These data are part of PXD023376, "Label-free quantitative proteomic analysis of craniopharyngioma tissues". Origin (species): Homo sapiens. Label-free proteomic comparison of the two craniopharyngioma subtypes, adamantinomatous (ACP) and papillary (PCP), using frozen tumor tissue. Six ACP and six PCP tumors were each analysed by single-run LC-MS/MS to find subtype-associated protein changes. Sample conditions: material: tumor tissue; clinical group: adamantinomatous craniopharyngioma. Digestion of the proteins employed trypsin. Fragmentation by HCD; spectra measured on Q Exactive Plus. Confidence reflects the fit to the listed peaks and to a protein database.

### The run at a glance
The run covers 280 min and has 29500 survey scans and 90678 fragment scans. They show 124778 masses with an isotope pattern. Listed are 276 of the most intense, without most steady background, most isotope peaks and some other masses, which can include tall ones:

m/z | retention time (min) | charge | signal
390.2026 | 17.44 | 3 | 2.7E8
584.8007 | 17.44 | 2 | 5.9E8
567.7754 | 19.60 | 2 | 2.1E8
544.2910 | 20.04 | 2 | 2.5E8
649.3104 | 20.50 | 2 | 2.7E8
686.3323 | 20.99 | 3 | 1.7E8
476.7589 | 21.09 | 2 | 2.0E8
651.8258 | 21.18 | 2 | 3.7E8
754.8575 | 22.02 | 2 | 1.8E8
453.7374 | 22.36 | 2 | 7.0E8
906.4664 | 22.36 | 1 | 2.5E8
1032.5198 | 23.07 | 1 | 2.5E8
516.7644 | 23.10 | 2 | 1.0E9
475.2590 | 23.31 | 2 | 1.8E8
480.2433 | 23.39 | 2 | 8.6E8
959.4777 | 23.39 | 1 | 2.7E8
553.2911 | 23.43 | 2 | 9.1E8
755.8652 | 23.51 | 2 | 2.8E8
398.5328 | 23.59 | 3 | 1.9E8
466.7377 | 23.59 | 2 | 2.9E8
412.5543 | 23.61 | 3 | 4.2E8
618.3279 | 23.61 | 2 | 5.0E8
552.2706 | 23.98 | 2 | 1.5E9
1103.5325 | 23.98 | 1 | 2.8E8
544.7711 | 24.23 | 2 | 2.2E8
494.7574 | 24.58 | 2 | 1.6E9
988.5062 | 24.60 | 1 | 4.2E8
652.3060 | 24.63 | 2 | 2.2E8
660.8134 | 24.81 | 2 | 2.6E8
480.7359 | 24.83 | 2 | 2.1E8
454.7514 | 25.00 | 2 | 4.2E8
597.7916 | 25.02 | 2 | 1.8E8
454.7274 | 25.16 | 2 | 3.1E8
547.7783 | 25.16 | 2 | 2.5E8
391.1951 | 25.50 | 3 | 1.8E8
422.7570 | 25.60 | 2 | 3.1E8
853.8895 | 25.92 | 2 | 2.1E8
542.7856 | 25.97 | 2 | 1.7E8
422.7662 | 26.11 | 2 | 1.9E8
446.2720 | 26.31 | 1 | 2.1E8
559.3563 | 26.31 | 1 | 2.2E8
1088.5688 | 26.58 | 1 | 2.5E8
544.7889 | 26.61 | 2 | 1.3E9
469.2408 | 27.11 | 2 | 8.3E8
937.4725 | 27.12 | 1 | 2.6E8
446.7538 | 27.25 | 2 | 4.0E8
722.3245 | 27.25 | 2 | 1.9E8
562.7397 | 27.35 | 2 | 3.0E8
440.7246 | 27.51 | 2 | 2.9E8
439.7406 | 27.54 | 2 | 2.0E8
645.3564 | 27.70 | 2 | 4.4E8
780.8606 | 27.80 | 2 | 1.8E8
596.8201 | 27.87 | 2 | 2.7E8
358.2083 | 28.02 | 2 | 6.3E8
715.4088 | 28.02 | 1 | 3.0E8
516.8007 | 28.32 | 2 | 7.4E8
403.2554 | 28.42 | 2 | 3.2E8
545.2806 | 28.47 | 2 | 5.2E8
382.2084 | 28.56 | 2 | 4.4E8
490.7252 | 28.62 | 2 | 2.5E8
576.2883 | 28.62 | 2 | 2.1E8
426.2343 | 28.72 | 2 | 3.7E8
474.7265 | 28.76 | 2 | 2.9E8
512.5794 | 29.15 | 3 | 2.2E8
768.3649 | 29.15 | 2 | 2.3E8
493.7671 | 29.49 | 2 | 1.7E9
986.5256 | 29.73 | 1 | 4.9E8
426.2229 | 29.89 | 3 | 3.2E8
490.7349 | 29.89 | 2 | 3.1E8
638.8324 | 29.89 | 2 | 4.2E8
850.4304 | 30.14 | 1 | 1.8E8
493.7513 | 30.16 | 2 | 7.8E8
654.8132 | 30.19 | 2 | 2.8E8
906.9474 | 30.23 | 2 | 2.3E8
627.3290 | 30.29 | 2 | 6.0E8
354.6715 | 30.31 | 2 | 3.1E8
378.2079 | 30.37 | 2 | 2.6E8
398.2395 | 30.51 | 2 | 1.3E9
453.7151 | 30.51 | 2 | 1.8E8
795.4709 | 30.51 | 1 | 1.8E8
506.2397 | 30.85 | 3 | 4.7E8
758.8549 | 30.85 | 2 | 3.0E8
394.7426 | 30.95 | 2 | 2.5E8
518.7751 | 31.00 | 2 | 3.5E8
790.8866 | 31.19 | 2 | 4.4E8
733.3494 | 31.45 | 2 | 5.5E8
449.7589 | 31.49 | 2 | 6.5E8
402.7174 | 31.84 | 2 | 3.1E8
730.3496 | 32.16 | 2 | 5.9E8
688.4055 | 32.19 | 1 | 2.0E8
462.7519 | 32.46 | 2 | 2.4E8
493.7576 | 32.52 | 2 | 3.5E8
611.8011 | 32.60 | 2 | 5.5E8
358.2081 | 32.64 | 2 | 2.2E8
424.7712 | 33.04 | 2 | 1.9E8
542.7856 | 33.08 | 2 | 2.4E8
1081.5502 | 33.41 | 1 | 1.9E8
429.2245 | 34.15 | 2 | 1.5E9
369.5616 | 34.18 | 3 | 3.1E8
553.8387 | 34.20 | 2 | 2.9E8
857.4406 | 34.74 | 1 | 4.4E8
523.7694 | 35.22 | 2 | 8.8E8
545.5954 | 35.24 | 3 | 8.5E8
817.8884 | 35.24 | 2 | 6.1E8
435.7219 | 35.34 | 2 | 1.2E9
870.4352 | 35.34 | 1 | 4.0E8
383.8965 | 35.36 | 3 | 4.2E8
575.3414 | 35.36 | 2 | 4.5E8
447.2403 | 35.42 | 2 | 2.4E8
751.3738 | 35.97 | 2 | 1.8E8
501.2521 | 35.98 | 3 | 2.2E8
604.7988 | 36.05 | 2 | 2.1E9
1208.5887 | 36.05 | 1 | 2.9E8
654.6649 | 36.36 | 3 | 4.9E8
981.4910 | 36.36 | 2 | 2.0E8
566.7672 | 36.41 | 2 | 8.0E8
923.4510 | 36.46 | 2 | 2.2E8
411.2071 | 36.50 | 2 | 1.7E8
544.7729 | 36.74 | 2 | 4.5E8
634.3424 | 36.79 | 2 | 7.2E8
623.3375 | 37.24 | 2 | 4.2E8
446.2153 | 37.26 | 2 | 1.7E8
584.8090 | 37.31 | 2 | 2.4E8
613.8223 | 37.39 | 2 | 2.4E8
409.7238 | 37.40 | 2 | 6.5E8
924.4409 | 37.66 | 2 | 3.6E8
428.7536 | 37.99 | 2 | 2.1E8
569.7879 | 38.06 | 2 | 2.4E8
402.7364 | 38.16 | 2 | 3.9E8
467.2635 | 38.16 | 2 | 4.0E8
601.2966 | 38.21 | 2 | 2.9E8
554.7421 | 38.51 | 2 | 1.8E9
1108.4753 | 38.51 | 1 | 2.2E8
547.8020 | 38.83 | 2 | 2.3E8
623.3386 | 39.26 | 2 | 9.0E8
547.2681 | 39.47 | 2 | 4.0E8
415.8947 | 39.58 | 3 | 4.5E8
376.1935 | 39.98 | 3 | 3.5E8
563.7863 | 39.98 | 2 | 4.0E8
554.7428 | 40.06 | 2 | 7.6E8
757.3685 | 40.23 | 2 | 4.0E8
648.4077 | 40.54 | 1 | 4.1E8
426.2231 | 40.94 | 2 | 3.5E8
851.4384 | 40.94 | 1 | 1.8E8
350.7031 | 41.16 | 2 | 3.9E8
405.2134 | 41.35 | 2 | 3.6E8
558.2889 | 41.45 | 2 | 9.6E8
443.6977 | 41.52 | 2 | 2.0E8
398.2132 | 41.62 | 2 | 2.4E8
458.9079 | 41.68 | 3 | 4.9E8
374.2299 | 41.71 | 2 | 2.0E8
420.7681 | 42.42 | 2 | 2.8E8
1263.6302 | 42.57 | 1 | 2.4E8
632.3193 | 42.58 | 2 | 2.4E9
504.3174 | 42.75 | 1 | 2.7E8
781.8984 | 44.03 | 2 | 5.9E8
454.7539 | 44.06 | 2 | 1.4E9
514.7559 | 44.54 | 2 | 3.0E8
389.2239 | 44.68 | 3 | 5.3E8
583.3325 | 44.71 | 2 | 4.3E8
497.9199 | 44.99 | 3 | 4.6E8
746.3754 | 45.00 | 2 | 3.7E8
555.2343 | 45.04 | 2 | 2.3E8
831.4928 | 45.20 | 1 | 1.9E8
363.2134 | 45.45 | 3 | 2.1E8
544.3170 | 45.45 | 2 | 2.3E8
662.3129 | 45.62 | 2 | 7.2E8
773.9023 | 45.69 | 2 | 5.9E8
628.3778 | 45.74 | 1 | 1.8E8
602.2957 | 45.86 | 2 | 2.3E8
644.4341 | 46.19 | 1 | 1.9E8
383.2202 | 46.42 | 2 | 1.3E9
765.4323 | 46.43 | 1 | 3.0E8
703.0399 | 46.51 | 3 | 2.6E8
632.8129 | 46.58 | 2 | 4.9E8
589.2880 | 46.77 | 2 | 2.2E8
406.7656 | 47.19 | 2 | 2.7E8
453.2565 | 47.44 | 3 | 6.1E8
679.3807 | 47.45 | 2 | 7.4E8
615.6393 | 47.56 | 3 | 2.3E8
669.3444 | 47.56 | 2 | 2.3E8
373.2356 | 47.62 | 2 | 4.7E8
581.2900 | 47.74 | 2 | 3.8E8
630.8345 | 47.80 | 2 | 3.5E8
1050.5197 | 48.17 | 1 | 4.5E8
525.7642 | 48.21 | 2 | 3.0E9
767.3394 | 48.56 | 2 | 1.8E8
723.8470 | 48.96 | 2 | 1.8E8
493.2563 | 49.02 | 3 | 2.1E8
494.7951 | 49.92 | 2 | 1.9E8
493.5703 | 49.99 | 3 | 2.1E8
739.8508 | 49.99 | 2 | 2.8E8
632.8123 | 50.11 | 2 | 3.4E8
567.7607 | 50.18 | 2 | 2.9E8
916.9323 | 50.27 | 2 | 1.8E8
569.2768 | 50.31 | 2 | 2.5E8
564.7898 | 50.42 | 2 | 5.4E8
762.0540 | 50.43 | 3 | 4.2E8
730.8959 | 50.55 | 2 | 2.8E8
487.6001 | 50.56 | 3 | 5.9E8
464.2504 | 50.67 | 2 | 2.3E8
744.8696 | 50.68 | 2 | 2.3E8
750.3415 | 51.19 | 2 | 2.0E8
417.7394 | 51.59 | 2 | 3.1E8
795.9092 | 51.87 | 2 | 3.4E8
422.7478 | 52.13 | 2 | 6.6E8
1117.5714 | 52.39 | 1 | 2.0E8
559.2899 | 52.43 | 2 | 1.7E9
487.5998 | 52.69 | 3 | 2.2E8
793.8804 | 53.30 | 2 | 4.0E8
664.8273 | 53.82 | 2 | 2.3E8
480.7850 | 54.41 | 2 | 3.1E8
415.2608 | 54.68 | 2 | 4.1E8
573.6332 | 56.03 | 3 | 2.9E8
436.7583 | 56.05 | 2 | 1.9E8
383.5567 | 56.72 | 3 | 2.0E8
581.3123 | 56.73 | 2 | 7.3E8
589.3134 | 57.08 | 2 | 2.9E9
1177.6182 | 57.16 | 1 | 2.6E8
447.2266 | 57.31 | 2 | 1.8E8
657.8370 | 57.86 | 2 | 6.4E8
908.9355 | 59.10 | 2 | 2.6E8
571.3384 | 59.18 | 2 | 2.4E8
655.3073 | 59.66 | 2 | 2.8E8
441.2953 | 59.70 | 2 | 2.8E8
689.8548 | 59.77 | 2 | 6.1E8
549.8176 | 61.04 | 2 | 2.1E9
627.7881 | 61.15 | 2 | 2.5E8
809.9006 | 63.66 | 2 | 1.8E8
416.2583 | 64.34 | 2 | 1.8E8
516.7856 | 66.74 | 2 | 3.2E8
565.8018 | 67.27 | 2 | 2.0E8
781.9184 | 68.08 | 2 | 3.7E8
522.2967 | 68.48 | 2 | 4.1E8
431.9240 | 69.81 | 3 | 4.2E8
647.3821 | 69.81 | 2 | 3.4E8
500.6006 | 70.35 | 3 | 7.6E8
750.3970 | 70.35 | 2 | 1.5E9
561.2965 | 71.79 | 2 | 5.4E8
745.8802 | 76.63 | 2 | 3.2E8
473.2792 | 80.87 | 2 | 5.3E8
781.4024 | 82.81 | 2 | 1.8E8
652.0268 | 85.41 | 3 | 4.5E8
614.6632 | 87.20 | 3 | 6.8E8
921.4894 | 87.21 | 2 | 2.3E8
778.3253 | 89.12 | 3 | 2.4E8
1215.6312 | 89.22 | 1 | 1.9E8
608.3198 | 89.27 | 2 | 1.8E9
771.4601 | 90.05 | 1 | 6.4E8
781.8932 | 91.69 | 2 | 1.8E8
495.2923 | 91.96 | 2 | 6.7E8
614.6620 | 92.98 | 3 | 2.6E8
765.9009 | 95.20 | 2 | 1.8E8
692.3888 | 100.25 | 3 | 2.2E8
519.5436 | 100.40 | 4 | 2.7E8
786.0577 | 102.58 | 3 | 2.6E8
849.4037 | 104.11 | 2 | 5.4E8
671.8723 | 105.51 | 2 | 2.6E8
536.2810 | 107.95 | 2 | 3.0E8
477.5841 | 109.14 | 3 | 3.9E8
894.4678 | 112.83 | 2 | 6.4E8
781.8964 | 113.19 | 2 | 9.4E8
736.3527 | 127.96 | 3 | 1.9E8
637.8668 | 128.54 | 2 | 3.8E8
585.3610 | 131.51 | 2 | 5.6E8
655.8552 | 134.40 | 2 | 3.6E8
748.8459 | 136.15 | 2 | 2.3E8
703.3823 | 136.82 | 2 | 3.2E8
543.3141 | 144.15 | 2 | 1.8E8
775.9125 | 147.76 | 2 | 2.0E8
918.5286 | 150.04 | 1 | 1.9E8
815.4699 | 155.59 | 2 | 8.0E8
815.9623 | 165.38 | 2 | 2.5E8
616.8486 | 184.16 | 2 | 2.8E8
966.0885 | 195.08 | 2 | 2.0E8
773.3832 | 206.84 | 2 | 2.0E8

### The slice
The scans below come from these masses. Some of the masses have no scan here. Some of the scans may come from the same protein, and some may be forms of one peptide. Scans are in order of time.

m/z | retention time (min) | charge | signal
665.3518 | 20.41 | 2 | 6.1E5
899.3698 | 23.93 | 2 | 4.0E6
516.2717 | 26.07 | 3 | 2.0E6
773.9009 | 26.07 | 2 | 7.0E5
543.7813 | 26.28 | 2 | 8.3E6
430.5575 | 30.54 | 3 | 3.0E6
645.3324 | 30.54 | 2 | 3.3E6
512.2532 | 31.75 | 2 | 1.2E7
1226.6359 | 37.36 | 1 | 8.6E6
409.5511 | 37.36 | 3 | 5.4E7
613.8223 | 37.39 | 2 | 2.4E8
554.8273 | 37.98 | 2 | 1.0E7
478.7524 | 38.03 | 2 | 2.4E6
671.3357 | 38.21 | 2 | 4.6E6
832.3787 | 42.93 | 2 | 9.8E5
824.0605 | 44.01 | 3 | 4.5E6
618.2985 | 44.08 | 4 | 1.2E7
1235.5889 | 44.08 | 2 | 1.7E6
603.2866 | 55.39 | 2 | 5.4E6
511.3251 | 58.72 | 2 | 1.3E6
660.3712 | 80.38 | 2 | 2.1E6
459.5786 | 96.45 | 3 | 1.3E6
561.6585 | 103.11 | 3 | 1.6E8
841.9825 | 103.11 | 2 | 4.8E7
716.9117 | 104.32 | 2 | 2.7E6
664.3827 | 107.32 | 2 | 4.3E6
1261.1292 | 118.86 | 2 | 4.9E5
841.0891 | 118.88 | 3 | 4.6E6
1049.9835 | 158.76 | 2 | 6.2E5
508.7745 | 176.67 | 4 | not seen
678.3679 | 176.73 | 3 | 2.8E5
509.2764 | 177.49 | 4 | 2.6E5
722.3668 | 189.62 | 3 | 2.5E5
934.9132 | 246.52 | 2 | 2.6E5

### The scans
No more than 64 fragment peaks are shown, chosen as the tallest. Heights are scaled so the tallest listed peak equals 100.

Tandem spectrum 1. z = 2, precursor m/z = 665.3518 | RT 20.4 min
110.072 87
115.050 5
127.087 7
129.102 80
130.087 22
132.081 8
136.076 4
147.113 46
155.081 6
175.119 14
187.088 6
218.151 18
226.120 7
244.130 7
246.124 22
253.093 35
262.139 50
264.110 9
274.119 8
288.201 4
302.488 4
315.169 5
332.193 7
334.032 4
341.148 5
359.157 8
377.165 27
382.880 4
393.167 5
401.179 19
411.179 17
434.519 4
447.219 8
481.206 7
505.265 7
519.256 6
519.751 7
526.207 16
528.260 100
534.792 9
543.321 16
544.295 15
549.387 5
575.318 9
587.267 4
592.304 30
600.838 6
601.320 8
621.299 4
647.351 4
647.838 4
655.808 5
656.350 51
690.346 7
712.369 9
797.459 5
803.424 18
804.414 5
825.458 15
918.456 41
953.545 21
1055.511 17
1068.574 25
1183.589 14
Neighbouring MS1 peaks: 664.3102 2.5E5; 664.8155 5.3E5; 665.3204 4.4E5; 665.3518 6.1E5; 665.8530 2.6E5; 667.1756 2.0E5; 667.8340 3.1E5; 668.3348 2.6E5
Assignments: y1-H2O = 129.102, y1-NH3 = 130.087, y1 = 147.113, y2-H2O = 244.130, y2 = 262.139, y3-H2O = 359.157, y3 = 377.165, b3 = 401.179, b4-NH3 = 481.206, y4 = 505.265, b9++ = 534.792, y9++ = 543.321, b10++ = 592.304, y10++ = 600.838, y5-NH3 = 601.320, precursor-H2O++ = 656.350, b6 = 712.369, a7 = 797.459, b7 = 825.458, b8 = 953.545, b9 = 1068.574, b10 = 1183.589
Match: EDRPITIKDDK
Estimated probability: 99%
Lower-ranked matches: nothing close
Further peaks fit a co-eluting peptide: SWHDIDKDNAK, charge 2, m/z 664.81; its peaks: y2 = 218.151, b2 = 274.119, y3 = 332.193, b3 = 411.179, y4 = 447.219, b4 = 526.207, y5 = 575.318, y6 = 690.346, y7 = 803.424, y8 = 918.456, y9 = 1055.511

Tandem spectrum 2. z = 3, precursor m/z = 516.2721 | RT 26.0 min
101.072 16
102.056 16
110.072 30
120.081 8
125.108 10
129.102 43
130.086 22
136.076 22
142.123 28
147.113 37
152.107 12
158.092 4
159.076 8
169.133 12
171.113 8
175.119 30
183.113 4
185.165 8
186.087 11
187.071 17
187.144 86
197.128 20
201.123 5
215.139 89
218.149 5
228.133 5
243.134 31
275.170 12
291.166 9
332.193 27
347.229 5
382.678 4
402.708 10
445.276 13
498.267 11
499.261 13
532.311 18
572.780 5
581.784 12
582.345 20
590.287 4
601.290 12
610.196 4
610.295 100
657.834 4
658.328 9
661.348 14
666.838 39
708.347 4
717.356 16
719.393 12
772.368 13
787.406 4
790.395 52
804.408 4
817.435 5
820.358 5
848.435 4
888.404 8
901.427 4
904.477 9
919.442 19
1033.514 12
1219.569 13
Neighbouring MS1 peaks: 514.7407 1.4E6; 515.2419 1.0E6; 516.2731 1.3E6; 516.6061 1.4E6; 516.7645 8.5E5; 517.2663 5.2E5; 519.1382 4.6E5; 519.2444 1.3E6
Assignments: Q immonium = 101.072, E immonium = 102.056, H immonium = 110.072, y1-H2O = 129.102, y1-NH3 = 130.086, y1 = 147.113, internal GQ-CO = 158.092, internal GE-CO = 159.076, internal IG = 171.113, internal GQ = 186.087, internal GE = 187.071, a2 = 187.144, b2-H2O = 197.128, y2-NH3 = 201.123, b2 = 215.139, y2 = 218.149, internal LGG = 228.133, y3 = 275.170, y4 = 332.193, y5 = 445.276, y11-H2O++ = 572.780, y11++ = 581.784, y12-H2O++ = 601.290, y12++ = 610.295, y13-H2O++ = 657.834, y13-NH3++ = 658.328, y13++ = 666.838, y14-H2O++ = 708.347, y14++ = 717.356, y7 = 719.393, y8 = 848.435, y10 = 1033.514, y12 = 1219.569
Match: LTIGEGQQ[+0.9840]HHLGGAK
Estimated probability: 90%
Lower-ranked matches: LTIGEGQ[+0.9840]QHHLGGAK, probability 5%
These differ only in where the modification sits.

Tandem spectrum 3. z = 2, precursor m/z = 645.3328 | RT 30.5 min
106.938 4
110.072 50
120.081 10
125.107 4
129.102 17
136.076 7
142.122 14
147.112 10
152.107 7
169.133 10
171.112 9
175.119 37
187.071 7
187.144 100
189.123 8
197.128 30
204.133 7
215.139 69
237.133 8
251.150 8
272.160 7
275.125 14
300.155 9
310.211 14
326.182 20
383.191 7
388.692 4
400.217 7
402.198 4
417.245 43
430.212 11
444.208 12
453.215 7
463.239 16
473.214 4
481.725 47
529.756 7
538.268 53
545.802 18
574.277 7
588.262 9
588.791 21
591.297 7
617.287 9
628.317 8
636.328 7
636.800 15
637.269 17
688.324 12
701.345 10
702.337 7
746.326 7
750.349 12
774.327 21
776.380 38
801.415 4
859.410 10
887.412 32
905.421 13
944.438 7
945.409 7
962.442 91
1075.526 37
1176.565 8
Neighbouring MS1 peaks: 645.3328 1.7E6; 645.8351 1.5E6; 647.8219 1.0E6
Compared with scan 2, the neutral mass is about 257.14 Da lighter. The peaks in common include that scan's b2. Shifted by that mass, divided by the ion's charge: that scan's y8 to 591.297 (y5 here), y10 to 776.380 (y7 here), y11++ to 453.215 (y8++ here), y12 to 962.442 (y9 here), y12++ to 481.725 (y9++ here).
Assignments: H immonium = 110.072, y2-H2O = 171.112, internal GE = 187.071, a2 = 187.144, y2 = 189.123, b2-H2O = 197.128, b2 = 215.139, internal HL = 251.150, internal TIG = 272.160, internal HH = 275.125, internal IGE = 300.155, b3-H2O = 310.211, y3 = 326.182, y7++ = 388.692, y8-H2O++ = 444.208, y8++ = 453.215, y4 = 463.239, y9-NH3++ = 473.214, y9++ = 481.725, y10-NH3++ = 529.756, y10++ = 538.268, y5-NH3 = 574.277, y11++ = 588.791, y5 = 591.297, precursor-H2O++ = 636.328, y6-NH3 = 702.337, y7 = 776.380, y8-H2O = 887.412, y8 = 905.421, y9-H2O = 944.438, y9-NH3 = 945.409, y9 = 962.442, y10 = 1075.526, y11 = 1176.565
Match: LTIGEGQQHHLG
Estimated probability: 99%
Lower-ranked matches: nothing close

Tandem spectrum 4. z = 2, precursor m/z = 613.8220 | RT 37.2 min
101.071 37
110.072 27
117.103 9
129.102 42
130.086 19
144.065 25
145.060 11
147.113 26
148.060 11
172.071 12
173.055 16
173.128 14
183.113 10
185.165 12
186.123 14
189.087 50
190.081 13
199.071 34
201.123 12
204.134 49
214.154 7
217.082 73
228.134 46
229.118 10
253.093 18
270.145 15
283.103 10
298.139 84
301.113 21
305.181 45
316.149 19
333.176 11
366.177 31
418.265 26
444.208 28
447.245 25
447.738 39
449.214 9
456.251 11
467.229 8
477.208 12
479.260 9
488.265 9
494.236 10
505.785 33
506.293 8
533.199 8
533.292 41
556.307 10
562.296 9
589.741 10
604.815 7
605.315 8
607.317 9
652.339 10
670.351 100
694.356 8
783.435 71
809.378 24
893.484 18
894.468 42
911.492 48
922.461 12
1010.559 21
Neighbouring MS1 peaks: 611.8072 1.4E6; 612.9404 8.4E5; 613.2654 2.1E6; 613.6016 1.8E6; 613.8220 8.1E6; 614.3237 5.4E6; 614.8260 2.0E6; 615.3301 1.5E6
Assignments: Q immonium = 101.071, H immonium = 110.072, y1-H2O = 129.102, y1-NH3 = 130.086, y1 = 147.113, internal TV-CO = 173.128, internal TV-H2O = 183.113, y2-H2O = 186.123, a2 = 189.087, b2-H2O = 199.071, internal TV = 201.123, y2 = 204.134, b2 = 217.082, internal VQ = 228.134, internal DI = 229.118, internal HD = 253.093, b3-H2O = 298.139, y3 = 305.181, b3 = 316.149, internal IHD = 366.177, y4 = 418.265, b4 = 444.208, y8-H2O++ = 447.245, y8-NH3++ = 447.738, y8++ = 456.251, internal IHDI = 479.260, internal QIHD = 494.236, y9++ = 505.785, y5 = 533.292, y10++ = 556.307, precursor-H2O++ = 604.815, precursor-H2O++ isotope = 605.315, y6-H2O = 652.339, y6 = 670.351, b6 = 694.356, y7 = 783.435, b7 = 809.378, y8-H2O = 893.484, y8-NH3 = 894.468, y8 = 911.492, b8 = 922.461, y9 = 1010.559
Match: DTVQIHDITGK
Estimated probability: 99%
Lower-ranked matches: nothing close

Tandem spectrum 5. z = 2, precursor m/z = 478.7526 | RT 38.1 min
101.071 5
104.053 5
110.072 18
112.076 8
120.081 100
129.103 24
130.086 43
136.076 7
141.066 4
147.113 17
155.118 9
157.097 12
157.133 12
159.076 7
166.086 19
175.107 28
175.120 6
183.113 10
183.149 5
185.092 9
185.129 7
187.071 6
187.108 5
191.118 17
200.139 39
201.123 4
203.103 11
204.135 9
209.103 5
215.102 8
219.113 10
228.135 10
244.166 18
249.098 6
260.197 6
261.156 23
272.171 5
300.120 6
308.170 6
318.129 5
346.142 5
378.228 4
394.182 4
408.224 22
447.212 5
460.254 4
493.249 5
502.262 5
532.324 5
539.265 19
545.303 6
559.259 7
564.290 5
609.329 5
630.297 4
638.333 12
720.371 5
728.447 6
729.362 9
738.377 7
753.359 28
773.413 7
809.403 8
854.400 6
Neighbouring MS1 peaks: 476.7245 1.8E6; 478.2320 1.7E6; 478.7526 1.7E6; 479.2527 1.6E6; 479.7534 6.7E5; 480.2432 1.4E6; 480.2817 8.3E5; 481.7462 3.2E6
Assignments: Q immonium = 101.071, H immonium = 110.072, F immonium = 120.081, y1 = 166.086, a2 = 200.139, y2-H2O = 219.113, b2 = 228.135, internal VAH = 308.170, internal AHGQ = 394.182, y5 = 559.259, y6 = 630.297, b7 = 720.371, y7 = 729.362, b8-H2O = 773.413
Match: NLVAHGQAF
Estimated probability: 75%
Lower-ranked matches: nothing close

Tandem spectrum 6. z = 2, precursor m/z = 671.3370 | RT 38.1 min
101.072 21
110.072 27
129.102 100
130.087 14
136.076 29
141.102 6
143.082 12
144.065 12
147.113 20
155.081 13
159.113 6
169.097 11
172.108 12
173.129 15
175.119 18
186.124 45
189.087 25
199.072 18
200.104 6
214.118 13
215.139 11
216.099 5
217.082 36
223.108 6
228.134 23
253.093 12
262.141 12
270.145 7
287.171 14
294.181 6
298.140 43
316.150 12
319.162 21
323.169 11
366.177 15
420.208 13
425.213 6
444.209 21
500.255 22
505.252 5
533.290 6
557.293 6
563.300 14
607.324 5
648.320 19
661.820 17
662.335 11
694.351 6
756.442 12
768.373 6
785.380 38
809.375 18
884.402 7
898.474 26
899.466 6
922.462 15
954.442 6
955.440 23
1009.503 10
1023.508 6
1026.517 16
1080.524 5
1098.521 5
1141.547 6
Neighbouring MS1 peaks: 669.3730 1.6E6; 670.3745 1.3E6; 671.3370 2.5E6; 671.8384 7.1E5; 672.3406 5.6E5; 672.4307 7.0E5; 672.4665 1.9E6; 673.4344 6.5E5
Relative to scan 4, the neutral mass is about 115.03 Da heavier. Recurring here: that scan's b2, b3, b4, b6, b7 and b8. Shifted by that mass: that scan's y1 to 262.141 (y2 here), y2 to 319.162 (y3 here), y3 to 420.208 (y4 here), y4 to 533.290 (y5 here), y5 to 648.320 (y6 here).
Assignments: Q immonium = 101.072, H immonium = 110.072, internal GK = 186.124, a2 = 189.087, b2-H2O = 199.072, internal IT = 215.139, b2 = 217.082, internal VQ = 228.134, internal HD = 253.093, y2 = 262.141, internal TGK = 287.171, b3-H2O = 298.140, b3 = 316.150, y3 = 319.162, internal IHD = 366.177, y4 = 420.208, b4 = 444.209, y9-NH3++ = 505.252, y5 = 533.290, b5 = 557.293, y10++ = 563.300, y6 = 648.320, precursor-H2O++ = 662.335, b6 = 694.351, y7 = 785.380, b7 = 809.375, y8 = 898.474, b8 = 922.462, y9-NH3 = 1009.503, b9 = 1023.508, y9 = 1026.517, b10 = 1080.524
Match: DTVQIHDITGKD
Estimated probability: 99%
Lower-ranked matches: nothing close

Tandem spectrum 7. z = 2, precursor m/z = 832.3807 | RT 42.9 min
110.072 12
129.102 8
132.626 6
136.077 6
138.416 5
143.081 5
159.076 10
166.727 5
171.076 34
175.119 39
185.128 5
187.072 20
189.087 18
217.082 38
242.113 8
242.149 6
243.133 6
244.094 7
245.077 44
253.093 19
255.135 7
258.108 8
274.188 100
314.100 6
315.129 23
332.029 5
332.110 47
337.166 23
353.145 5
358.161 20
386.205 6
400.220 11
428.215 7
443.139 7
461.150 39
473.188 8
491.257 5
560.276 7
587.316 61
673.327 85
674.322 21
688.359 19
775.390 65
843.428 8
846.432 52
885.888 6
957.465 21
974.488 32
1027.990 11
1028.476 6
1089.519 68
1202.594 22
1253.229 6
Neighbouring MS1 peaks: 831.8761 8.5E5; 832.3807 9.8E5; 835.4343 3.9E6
Assignments: internal AS = 159.076, y1 = 175.119, a2 = 189.087, b2 = 217.082, internal EL = 243.133, internal DQ = 244.094, internal ED = 245.077, y2 = 274.188, b3-H2O = 314.100, internal DQA = 315.129, b3 = 332.110, internal DEL = 358.161, internal LDQA = 428.215, b4-H2O = 443.139, b4 = 461.150, internal DELD = 473.188, y5 = 587.316, y6 = 688.359, y7 = 775.390, y8 = 846.432, y9-NH3 = 957.465, y9 = 974.488, y10 = 1089.519, y11 = 1202.594
Match: SEDELDQASTPTDVR at M+1
Estimated probability: 99%
Lower-ranked matches: nothing close

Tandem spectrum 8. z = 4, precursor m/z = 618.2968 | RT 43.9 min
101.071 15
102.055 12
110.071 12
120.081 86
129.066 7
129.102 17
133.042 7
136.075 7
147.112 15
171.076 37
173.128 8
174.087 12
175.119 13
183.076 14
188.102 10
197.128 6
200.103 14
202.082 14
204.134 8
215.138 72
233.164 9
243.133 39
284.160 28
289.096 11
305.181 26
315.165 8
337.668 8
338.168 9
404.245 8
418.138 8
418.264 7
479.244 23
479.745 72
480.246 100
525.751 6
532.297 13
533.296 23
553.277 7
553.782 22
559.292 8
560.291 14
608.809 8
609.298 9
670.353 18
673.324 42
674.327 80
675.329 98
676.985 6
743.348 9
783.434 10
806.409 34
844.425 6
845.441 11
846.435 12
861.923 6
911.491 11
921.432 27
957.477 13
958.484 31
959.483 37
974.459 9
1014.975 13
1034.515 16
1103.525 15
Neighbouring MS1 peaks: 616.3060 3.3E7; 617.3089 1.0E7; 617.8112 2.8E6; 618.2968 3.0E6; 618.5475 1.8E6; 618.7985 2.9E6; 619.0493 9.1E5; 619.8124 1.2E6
Against scan 4, the neutral mass is about 1243.53 Da heavier. The peaks in common include scan 4's y1, y2, y3, y4, y5, y6, y7 and y8.
Assignments: Q immonium = 101.071, E immonium = 102.055, H immonium = 110.071, y1-H2O = 129.102, C(cam) immonium = 133.042, y1 = 147.112, y2 = 204.134, a2 = 215.138, b2 = 243.133, y3 = 305.181, internal C[+57.0215]QE = 418.138, y4 = 418.264, y5 = 533.296, y6 = 670.353, y17+++ = 676.985, y19+++ = 743.348, y7 = 783.434, y14++ = 806.409, y15-H2O++ = 861.923, y8 = 911.491, y17++ = 1014.975
Match: LEAQC[+57.0215]QEPC[+57.0215]KDTVQIHDITGK
Estimated probability: 99%
Lower-ranked matches: nothing close

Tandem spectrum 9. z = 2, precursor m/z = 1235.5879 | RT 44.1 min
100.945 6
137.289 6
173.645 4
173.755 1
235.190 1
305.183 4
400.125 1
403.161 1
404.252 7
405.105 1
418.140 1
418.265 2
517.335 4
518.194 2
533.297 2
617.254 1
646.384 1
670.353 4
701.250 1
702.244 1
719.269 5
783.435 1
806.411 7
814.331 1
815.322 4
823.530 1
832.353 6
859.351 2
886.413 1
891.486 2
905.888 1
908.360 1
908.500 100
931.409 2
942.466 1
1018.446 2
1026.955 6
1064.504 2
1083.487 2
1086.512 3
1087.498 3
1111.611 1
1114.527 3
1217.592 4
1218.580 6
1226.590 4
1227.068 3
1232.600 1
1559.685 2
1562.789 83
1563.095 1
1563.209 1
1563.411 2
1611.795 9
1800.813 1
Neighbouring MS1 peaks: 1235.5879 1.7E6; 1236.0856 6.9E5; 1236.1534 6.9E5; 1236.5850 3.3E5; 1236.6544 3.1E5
The same neutral mass as scan 8, at another charge and at about the same time. The peaks in common include that scan's y3, y4, y5, y6, y7 and y14++.
Assignments: y3 = 305.183, y4 = 418.265, y5 = 533.297, y6 = 670.353, y7 = 783.435, y14++ = 806.411, b7 = 859.351, b17-NH3++ = 1018.446, b17++ = 1026.955, b18++ = 1083.487, y10 = 1111.611, y19++ = 1114.527, precursor-H2O++ = 1226.590, precursor-NH3++ = 1227.068, b13 = 1559.685, y14 = 1611.795, b15 = 1800.813
Match: LEAQC[+57.0215]QEPC[+57.0215]KDTVQIHDITGK
Estimated probability: 90%
Lower-ranked matches: nothing close

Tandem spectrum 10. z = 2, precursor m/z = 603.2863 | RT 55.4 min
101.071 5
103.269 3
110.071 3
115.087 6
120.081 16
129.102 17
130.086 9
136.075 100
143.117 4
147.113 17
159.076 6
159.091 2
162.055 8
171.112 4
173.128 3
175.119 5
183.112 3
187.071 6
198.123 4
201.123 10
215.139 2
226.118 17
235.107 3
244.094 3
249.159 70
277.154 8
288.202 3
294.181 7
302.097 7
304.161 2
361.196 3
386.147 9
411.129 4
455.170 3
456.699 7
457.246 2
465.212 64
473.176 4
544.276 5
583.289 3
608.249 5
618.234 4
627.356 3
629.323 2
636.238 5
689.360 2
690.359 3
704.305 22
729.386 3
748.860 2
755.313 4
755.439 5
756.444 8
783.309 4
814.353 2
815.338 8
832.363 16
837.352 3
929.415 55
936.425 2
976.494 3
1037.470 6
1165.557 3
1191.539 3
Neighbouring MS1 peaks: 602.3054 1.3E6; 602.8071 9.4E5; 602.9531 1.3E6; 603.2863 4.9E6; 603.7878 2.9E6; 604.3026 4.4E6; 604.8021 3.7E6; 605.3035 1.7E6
Assignments: Q immonium = 101.071, F immonium = 120.081, y1-H2O = 129.102, y1-NH3 = 130.086, Y immonium = 136.075, y1 = 147.113, internal PQ-CO = 198.123, internal PQ = 226.118, a2 = 249.159, b2 = 277.154, y2 = 294.181, internal PQC[+57.0215] = 386.147, internal C[+57.0215]SY = 411.129, y7-NH3++ = 456.699, y3 = 457.246, y7++ = 465.212, y4 = 544.276, y5 = 704.305, internal PQC[+57.0215]SYF = 783.309, y6-H2O = 814.353, y6-NH3 = 815.338, y6 = 832.363, y7 = 929.415
Match: YLPQC[+57.0215]SYFK
Estimated probability: 99%
Lower-ranked matches: nothing close

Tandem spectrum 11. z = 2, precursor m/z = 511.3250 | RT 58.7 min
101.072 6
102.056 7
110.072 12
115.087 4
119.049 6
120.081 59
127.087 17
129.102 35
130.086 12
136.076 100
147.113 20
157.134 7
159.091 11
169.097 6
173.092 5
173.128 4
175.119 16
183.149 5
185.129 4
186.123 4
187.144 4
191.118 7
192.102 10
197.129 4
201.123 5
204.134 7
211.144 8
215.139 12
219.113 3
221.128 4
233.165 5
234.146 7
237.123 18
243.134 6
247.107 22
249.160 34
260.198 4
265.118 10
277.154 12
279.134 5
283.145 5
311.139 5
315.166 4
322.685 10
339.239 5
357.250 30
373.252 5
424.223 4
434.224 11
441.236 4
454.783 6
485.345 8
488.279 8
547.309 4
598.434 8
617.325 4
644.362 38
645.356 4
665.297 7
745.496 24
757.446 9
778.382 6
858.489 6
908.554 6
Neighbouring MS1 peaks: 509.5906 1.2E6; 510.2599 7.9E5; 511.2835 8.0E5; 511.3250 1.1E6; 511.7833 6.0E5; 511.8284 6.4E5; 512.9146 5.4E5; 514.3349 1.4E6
Assignments: F immonium = 120.081, y1-H2O = 129.102, y1-NH3 = 130.086, Y immonium = 136.076, y1 = 147.113, internal PL-CO = 183.149, internal PL = 211.144, a2 = 249.160, y2 = 260.198, b2 = 277.154, internal YF-CO = 283.145, internal YF = 311.139, y3-H2O = 339.239, y3 = 357.250, y6++ = 373.252, b3 = 424.223, y7++ = 454.783, y4 = 485.345, y5 = 598.434, y6 = 745.496, y7 = 908.554
Match: LYFIKPLK
Estimated probability: 99%
Lower-ranked matches: nothing close

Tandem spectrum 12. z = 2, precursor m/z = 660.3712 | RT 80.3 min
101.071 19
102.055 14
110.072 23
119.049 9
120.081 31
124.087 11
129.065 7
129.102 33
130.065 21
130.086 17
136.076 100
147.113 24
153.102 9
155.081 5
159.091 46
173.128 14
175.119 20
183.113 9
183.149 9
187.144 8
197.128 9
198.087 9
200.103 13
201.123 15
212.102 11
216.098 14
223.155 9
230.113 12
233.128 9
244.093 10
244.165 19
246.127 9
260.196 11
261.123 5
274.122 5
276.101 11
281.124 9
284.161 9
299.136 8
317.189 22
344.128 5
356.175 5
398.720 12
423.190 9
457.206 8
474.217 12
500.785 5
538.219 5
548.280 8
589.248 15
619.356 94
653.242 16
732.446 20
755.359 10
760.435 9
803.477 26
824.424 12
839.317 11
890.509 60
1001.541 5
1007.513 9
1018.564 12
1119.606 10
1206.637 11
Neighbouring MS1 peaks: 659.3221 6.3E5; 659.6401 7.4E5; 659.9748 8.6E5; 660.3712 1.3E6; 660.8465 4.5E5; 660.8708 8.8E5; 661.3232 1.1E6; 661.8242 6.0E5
Assignments: Q immonium = 101.071, Y immonium = 136.076, a2 = 173.128, y1 = 175.119, b2-H2O = 183.113, b2 = 201.123, b3-H2O = 284.161, y9-H2O++ = 500.785, y5 = 619.356, y6 = 732.446, y7 = 803.477, y8 = 890.509, y9-NH3 = 1001.541, y9 = 1018.564, y10 = 1119.606, y11 = 1206.637
Match: ISTQSAIPYALR
Estimated probability: 99%
Lower-ranked matches: nothing close

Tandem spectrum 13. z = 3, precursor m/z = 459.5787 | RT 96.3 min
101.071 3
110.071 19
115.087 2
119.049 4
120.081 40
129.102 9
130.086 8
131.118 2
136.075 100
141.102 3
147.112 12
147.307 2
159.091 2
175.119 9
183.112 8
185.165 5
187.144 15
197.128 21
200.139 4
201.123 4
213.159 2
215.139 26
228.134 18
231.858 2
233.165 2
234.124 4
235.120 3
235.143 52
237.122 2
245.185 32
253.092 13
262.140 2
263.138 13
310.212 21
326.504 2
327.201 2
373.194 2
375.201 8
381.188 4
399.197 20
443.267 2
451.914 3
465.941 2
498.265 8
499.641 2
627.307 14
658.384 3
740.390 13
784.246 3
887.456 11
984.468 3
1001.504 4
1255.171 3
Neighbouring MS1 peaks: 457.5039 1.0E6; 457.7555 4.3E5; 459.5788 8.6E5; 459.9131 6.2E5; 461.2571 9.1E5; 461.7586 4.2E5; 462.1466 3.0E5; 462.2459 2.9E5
Assignments: H immonium = 110.071, F immonium = 120.081, y1-H2O = 129.102, y1-NH3 = 130.086, Y immonium = 136.075, y1 = 147.112, internal VL-CO = 185.165, internal LN-CO = 200.139, internal VL = 213.159, internal LN = 228.134, a2 = 235.143, internal HD = 253.092, y2 = 262.140, b2 = 263.138, internal VLN = 327.201, internal LNF = 375.201, y3-H2O = 381.188, y3 = 399.197, y4 = 498.265, y5 = 627.307, y6 = 740.390, y7 = 887.456, y8-NH3 = 984.468, y8 = 1001.504
Match: YVLNFLEVHDK
Estimated probability: 99%
Lower-ranked matches: nothing close

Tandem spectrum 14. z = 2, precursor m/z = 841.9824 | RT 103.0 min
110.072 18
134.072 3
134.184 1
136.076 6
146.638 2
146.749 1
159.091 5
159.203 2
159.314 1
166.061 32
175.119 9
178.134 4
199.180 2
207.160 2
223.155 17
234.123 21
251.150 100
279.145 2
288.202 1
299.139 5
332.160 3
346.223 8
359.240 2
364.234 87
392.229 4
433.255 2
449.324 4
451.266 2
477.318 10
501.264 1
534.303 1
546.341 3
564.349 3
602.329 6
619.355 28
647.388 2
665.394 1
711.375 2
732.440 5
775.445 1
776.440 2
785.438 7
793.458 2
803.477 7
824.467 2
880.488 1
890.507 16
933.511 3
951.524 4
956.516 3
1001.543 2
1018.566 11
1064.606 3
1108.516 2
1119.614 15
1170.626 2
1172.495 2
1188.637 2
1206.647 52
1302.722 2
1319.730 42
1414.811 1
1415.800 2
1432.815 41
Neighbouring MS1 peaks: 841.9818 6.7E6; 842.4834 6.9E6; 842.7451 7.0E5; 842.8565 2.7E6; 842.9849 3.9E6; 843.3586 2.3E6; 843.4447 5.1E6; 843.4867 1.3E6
Compared with scan 12, this peptide measures about 363.22 Da heavier. The peaks in common include scan 12's y1, y5, y6, y7, y8, y9, y10 and y11. Shifted by that mass: scan 12's b2 to 564.349 (b5 here).
Assignments: H immonium = 110.072, Y immonium = 136.076, y1 = 175.119, a2 = 223.155, b2 = 251.150, y2 = 288.202, internal PYA = 332.160, b3-H2O = 346.223, y3 = 359.240, b3 = 364.234, a4 = 449.324, internal HLIS = 451.266, b4 = 477.318, b5-H2O = 546.341, b5 = 564.349, y5-NH3 = 602.329, y5 = 619.355, b6-H2O = 647.388, b6 = 665.394, y6 = 732.440, b7-H2O = 775.445, y14++ = 785.438, b7 = 793.458, y7 = 803.477, b8 = 880.488, y8 = 890.507, b9-H2O = 933.511, b9 = 951.524, y9-NH3 = 1001.543, y9 = 1018.566, b10 = 1064.606, y10 = 1119.614, y11-H2O = 1188.637, y11 = 1206.647, y12 = 1319.730, y13-H2O = 1414.811, y13-NH3 = 1415.800, y13 = 1432.815
Match: IHLISTQSAIPYALR
Estimated probability: 99%
Lower-ranked matches: nothing close

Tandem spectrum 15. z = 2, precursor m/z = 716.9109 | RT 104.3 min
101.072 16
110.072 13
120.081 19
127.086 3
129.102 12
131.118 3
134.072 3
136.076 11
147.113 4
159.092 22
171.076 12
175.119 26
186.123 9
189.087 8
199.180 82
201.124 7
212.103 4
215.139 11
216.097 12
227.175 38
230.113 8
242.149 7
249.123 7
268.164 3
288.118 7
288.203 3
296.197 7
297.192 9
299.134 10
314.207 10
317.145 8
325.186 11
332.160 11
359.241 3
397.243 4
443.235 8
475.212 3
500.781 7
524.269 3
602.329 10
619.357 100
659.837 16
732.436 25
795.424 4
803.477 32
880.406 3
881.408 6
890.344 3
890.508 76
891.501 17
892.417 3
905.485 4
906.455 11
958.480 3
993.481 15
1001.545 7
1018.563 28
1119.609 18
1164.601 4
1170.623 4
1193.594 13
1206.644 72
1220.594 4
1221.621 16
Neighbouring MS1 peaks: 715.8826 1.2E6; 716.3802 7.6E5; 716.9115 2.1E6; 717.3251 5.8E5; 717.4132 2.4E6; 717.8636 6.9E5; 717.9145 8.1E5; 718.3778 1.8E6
Compared with scan 12, this peptide measures about 113.08 Da heavier. The peaks in common include that scan's y1, y5, y6, y7, y8, y9, y10 and y11. Shifted by that mass: scan 12's b2 to 314.207 (b3 here).
Assignments: Q immonium = 101.072, Y immonium = 136.076, internal ST-H2O = 171.076, y1 = 175.119, internal ST = 189.087, a2 = 199.180, internal IS = 201.124, internal TQ-H2O = 212.103, internal QS = 216.097, b2 = 227.175, internal TQ = 230.113, y2 = 288.203, b3-H2O = 296.197, internal STQ-H2O = 299.134, b3 = 314.207, internal STQ = 317.145, internal PYA = 332.160, y3 = 359.241, b4-H2O = 397.243, y9-H2O++ = 500.781, y5-NH3 = 602.329, y5 = 619.357, y6 = 732.436, y7 = 803.477, y8 = 890.508, y9-NH3 = 1001.545, y9 = 1018.563, y10 = 1119.609, y11 = 1206.644
Match: LISTQSAIPYALR
Estimated probability: 99%
Lower-ranked matches: nothing close

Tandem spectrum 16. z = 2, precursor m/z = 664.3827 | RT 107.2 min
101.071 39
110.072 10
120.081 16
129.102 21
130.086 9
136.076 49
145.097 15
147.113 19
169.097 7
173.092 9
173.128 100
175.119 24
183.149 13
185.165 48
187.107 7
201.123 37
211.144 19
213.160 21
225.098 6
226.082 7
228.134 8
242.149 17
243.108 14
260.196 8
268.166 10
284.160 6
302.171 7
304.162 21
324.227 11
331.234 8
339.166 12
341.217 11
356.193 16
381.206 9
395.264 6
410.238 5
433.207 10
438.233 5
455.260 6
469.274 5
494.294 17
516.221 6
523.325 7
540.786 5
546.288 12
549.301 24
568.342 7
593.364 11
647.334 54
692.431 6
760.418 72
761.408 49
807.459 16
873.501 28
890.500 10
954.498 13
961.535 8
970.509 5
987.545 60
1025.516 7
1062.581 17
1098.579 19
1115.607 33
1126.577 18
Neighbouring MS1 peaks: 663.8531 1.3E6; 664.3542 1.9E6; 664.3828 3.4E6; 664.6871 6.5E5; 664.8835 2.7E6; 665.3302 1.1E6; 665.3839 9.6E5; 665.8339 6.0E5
Assignments: Q immonium = 101.071, y1 = 175.119, a2 = 185.165, b2 = 213.160, y2 = 304.162, b3 = 341.217, internal LQN = 356.193, y3 = 433.207, b4-NH3 = 438.233, b4 = 455.260, internal LQNL = 469.274, y4 = 546.288, y9-H2O++ = 549.301, b5 = 568.342, y5 = 647.334, y6 = 760.418, y7 = 873.501, y8 = 987.545, y9-NH3 = 1098.579, y9 = 1115.607
Match: VLQNLLTIEER
Estimated probability: 99%
Lower-ranked matches: nothing close
Further peaks fit a co-eluting peptide: TVTAM[+15.9949]DVVYALK, charge 2, m/z 663.85; its peaks: y1 = 147.113, b2 = 201.123, y2 = 260.196, b3 = 302.171, y3 = 331.234, y4 = 494.294, y5 = 593.364, y6 = 692.431, y7 = 807.459, y8 = 954.498, y10 = 1126.577

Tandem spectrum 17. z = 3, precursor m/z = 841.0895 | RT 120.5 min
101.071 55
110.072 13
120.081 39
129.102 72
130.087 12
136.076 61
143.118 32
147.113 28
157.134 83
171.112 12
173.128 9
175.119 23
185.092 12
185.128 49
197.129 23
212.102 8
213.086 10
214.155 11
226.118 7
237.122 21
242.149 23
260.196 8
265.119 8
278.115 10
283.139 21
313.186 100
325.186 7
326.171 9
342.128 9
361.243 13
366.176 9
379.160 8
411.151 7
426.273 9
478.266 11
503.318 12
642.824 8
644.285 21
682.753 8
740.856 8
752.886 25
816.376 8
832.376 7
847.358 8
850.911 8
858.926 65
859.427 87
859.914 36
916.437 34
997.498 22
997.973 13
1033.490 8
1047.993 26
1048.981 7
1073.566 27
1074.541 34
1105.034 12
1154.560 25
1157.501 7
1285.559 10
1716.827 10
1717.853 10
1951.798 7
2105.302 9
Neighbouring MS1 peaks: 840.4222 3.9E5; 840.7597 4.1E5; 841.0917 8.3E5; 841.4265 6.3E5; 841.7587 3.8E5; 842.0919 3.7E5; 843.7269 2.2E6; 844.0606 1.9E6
Assignments: Q immonium = 101.071, y1-H2O = 129.102, y1-NH3 = 130.087, Y immonium = 136.076, y1 = 147.113, a2 = 157.134, internal N[+0.9840]P-CO = 185.092, b2 = 185.128, internal PN = 212.102, internal N[+0.9840]P = 213.086, internal IQ-CO = 214.155, internal TY-CO = 237.122, internal IQ = 242.149, y2 = 260.196, internal TY = 265.119, b3 = 313.186, internal PDE = 342.128, y3 = 361.243, b4 = 426.273, y5 = 503.318, internal PDESSK = 644.285, y14++ = 752.886, y16++ = 858.926, y16++ isotope = 859.427, y17++ = 916.437, y18++ = 997.973, y10 = 1073.566, y20++ = 1105.034, y16 = 1716.827
Match: AIQLTYN[+0.9840]PDESSKPNMIDAATLK
Estimated probability: 95%
Lower-ranked matches: nothing close

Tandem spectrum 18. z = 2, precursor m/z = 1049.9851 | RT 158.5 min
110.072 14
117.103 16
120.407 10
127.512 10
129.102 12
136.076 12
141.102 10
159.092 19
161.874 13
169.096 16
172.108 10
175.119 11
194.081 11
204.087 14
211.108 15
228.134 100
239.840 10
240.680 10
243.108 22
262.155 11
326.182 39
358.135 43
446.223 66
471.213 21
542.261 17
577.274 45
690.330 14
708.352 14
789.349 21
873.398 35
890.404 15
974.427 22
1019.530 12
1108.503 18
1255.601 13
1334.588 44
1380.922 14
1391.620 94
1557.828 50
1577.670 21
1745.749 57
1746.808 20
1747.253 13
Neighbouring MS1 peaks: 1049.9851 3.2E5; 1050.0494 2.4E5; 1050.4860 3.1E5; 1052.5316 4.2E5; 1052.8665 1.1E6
Assignments: W immonium = 159.092, y1 = 175.119, y2 = 262.155, y4 = 577.274, b8-H2O = 690.330, b8 = 708.352, y6 = 789.349, y15++ = 873.398, y7 = 890.404, y9 = 1108.503, y11 = 1334.588, y12 = 1391.620
Match: GAGPAPAWGPEAFTPDWESR
Estimated probability: 90%
Lower-ranked matches: nothing close

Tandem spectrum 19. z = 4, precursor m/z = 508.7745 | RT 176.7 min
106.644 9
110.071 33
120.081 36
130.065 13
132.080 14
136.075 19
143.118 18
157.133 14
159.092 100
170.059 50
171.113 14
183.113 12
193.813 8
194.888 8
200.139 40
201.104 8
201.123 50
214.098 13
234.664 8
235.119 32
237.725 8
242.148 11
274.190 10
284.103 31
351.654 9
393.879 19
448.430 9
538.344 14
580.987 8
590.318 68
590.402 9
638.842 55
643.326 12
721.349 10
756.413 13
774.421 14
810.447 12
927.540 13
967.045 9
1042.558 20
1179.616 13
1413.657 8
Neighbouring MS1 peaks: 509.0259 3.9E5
Assignments: H immonium = 110.071, F immonium = 120.081, internal AV-CO = 143.118, W immonium = 159.092, internal AV = 171.113, internal VT-H2O = 183.113, internal VT = 201.123, internal PH = 235.119, internal AAV = 242.148, b2-NH3 = 284.103, y9+++ = 393.879, y4 = 538.344, y9++ = 590.318, y10++ = 638.842, b7 = 756.413, y13++ = 774.421, y7 = 927.540, y8 = 1042.558, y9 = 1179.616
Match: WNLAAVTPHDFIEHILR
Estimated probability: 90%
Lower-ranked matches: nothing close

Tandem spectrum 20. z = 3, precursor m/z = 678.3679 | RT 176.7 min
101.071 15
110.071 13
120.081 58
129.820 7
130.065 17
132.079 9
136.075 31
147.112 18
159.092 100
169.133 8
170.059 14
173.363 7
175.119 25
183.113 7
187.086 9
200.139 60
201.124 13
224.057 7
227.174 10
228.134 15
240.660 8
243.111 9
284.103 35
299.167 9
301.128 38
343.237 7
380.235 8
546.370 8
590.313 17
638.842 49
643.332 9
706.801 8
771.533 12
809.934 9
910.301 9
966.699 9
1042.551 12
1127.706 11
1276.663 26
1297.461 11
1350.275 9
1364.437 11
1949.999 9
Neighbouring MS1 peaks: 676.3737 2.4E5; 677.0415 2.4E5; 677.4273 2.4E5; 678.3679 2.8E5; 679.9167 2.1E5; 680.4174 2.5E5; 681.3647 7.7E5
Assignments: H immonium = 110.071, F immonium = 120.081, W immonium = 159.092, y1 = 175.119, internal VT-H2O = 183.113, internal NL-CO = 200.139, internal VT = 201.124, internal IL = 227.174, internal NL = 228.134, b2-NH3 = 284.103, internal NLA = 299.167, b2 = 301.128, y9++ = 590.313, y10++ = 638.842, y14++ = 809.934, y8 = 1042.551, y10 = 1276.663
Match: WNLAAVTPHDFIEHILR at M+1
Estimated probability: 90%
Lower-ranked matches: nothing close

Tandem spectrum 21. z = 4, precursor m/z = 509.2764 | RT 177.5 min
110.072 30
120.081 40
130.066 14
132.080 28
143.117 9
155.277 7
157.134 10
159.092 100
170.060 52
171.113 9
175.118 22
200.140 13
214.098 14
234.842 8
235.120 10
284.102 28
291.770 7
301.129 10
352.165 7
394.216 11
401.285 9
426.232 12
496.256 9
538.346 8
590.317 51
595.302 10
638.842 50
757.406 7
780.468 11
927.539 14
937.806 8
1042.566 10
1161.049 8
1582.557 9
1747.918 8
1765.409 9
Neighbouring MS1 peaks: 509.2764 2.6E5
Assignments: H immonium = 110.072, F immonium = 120.081, internal AV-CO = 143.117, W immonium = 159.092, internal AV = 171.113, y1 = 175.118, internal PH = 235.120, b2-NH3 = 284.102, b2 = 301.129, y3 = 401.285, y10+++ = 426.232, y4 = 538.346, y9++ = 590.317, y10++ = 638.842, y6 = 780.468, y7 = 927.539, y8 = 1042.566
Match: WNLAAVTPHDFIEHILR at M+2
Estimated probability: 99%
Lower-ranked matches: nothing close

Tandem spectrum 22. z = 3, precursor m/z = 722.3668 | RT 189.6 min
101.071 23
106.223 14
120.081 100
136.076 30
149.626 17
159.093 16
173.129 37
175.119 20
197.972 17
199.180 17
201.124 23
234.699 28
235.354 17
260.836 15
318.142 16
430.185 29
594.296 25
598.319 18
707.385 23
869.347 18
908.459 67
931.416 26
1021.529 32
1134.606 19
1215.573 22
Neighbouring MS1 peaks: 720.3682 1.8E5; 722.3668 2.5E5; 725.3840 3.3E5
Assignments: Q immonium = 101.071, Y immonium = 136.076, y1 = 175.119, y4 = 594.296, y5 = 707.385, y7 = 908.459, y8 = 1021.529, y9 = 1134.606
Match: AC[+57.0215]QEQIEAVLLNSLQQYR at M+2
Estimated probability: 85%
Lower-ranked matches: nothing close

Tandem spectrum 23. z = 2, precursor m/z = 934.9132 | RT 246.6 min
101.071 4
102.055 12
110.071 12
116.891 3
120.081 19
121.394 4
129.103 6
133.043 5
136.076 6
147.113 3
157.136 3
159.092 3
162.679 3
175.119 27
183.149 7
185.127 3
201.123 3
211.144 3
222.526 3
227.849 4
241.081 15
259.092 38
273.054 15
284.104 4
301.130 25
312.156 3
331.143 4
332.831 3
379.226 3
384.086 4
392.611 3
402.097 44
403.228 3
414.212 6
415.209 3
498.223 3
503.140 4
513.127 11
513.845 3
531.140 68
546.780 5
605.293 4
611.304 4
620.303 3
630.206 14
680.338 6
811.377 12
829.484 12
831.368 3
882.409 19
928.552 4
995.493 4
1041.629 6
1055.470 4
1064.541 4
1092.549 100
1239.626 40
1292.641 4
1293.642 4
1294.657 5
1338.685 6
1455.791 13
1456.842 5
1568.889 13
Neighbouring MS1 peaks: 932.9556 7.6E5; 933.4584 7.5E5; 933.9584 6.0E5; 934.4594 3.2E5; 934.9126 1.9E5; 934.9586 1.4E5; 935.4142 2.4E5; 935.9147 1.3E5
Assignments: E immonium = 102.055, F immonium = 120.081, Y immonium = 136.076, y1 = 175.119, internal PL-CO = 183.149, internal LA = 185.127, internal PL = 211.144, internal EE-H2O = 241.081, internal EE = 259.092, b2 = 273.054, b3-H2O = 384.086, b3 = 402.097, y3 = 403.228, a4 = 503.140, b4-H2O = 513.127, b4 = 531.140, y9++ = 546.780, y10-H2O++ = 611.304, y10++ = 620.303, b5 = 630.206, y5 = 680.338, y6 = 811.377, y7 = 882.409, y8 = 995.493, y9 = 1092.549, y10 = 1239.626, y11 = 1338.685
Match: C[+39.9949]EEEVFPLAMNYLDR
Estimated probability: 75%
Lower-ranked matches: nothing close

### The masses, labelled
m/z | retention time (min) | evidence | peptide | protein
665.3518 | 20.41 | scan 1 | EDRPITIKDDK | VPS28
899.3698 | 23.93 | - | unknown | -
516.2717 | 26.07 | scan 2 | LTIGEGQQ[+0.9840]HHLGGAK (site uncertain) | FGG
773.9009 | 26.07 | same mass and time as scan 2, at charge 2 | LTIGEGQQ[+0.9840]HHLGGAK (site uncertain) | FGG
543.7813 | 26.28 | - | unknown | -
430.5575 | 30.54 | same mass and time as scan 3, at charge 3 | LTIGEGQQHHLG | FGG
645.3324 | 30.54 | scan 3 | LTIGEGQQHHLG | FGG
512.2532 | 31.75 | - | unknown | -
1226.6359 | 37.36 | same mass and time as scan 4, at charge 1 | DTVQIHDITGK | FGG
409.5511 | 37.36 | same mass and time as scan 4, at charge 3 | DTVQIHDITGK | FGG
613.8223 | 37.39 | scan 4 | DTVQIHDITGK | FGG
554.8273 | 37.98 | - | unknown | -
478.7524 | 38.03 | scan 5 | NLVAHGQAF (uncertain) | ARMC6, if the peptide is right
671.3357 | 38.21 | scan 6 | DTVQIHDITGKD | FGG
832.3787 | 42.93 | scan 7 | SEDELDQASTPTDVR at M+1 | CCND2
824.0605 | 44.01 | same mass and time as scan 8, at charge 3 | LEAQC[+57.0215]QEPC[+57.0215]KDTVQIHDITGK | FGG
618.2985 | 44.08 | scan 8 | LEAQC[+57.0215]QEPC[+57.0215]KDTVQIHDITGK | FGG
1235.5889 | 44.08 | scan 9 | LEAQC[+57.0215]QEPC[+57.0215]KDTVQIHDITGK | FGG
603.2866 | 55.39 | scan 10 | YLPQC[+57.0215]SYFK | CCND2
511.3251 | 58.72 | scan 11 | LYFIKPLK | FGG
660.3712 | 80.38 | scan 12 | ISTQSAIPYALR | FGG
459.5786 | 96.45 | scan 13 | YVLNFLEVHDK | SLFN5
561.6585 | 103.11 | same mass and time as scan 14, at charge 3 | IHLISTQSAIPYALR | FGG
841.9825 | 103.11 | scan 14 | IHLISTQSAIPYALR | FGG
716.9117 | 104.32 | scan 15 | LISTQSAIPYALR | FGG
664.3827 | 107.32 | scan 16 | VLQNLLTIEER | CCND2
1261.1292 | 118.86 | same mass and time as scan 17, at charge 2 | AIQLTYN[+0.9840]PDESSKPNMIDAATLK | FGG
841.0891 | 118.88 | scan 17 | AIQLTYN[+0.9840]PDESSKPNMIDAATLK | FGG
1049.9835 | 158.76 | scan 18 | GAGPAPAWGPEAFTPDWESR | PSMB6
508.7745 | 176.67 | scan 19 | WNLAAVTPHDFIEHILR | CCND2
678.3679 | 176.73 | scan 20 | WNLAAVTPHDFIEHILR at M+1 | CCND2
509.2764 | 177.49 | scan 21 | WNLAAVTPHDFIEHILR at M+2 | CCND2
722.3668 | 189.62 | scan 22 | AC[+57.0215]QEQIEAVLLNSLQQYR at M+2 | CCND2
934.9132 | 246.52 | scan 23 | C[+39.9949]EEEVFPLAMNYLDR (uncertain) | CCND2 (or a close relative), if the peptide is right

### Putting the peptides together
- Scans 2, 3, 4, 6, 8, 9, 11, 12, 14, 15 and 17: 10 peptides of Fibrinogen gamma chain (FGG, P02679). These scans cover residues 89-111, 157-178, 192-199, 259-273 and 418-432 of its 453 residues.
- Scans 7, 10, 16, 19, 20, 21 and 22: 5 peptides of G1/S-specific cyclin-D2 (CCND2, P30279). These scans cover residues 26-45, 149-165, 245-262 and 271-285 of its 289 residues. Scan 23 may belong here too.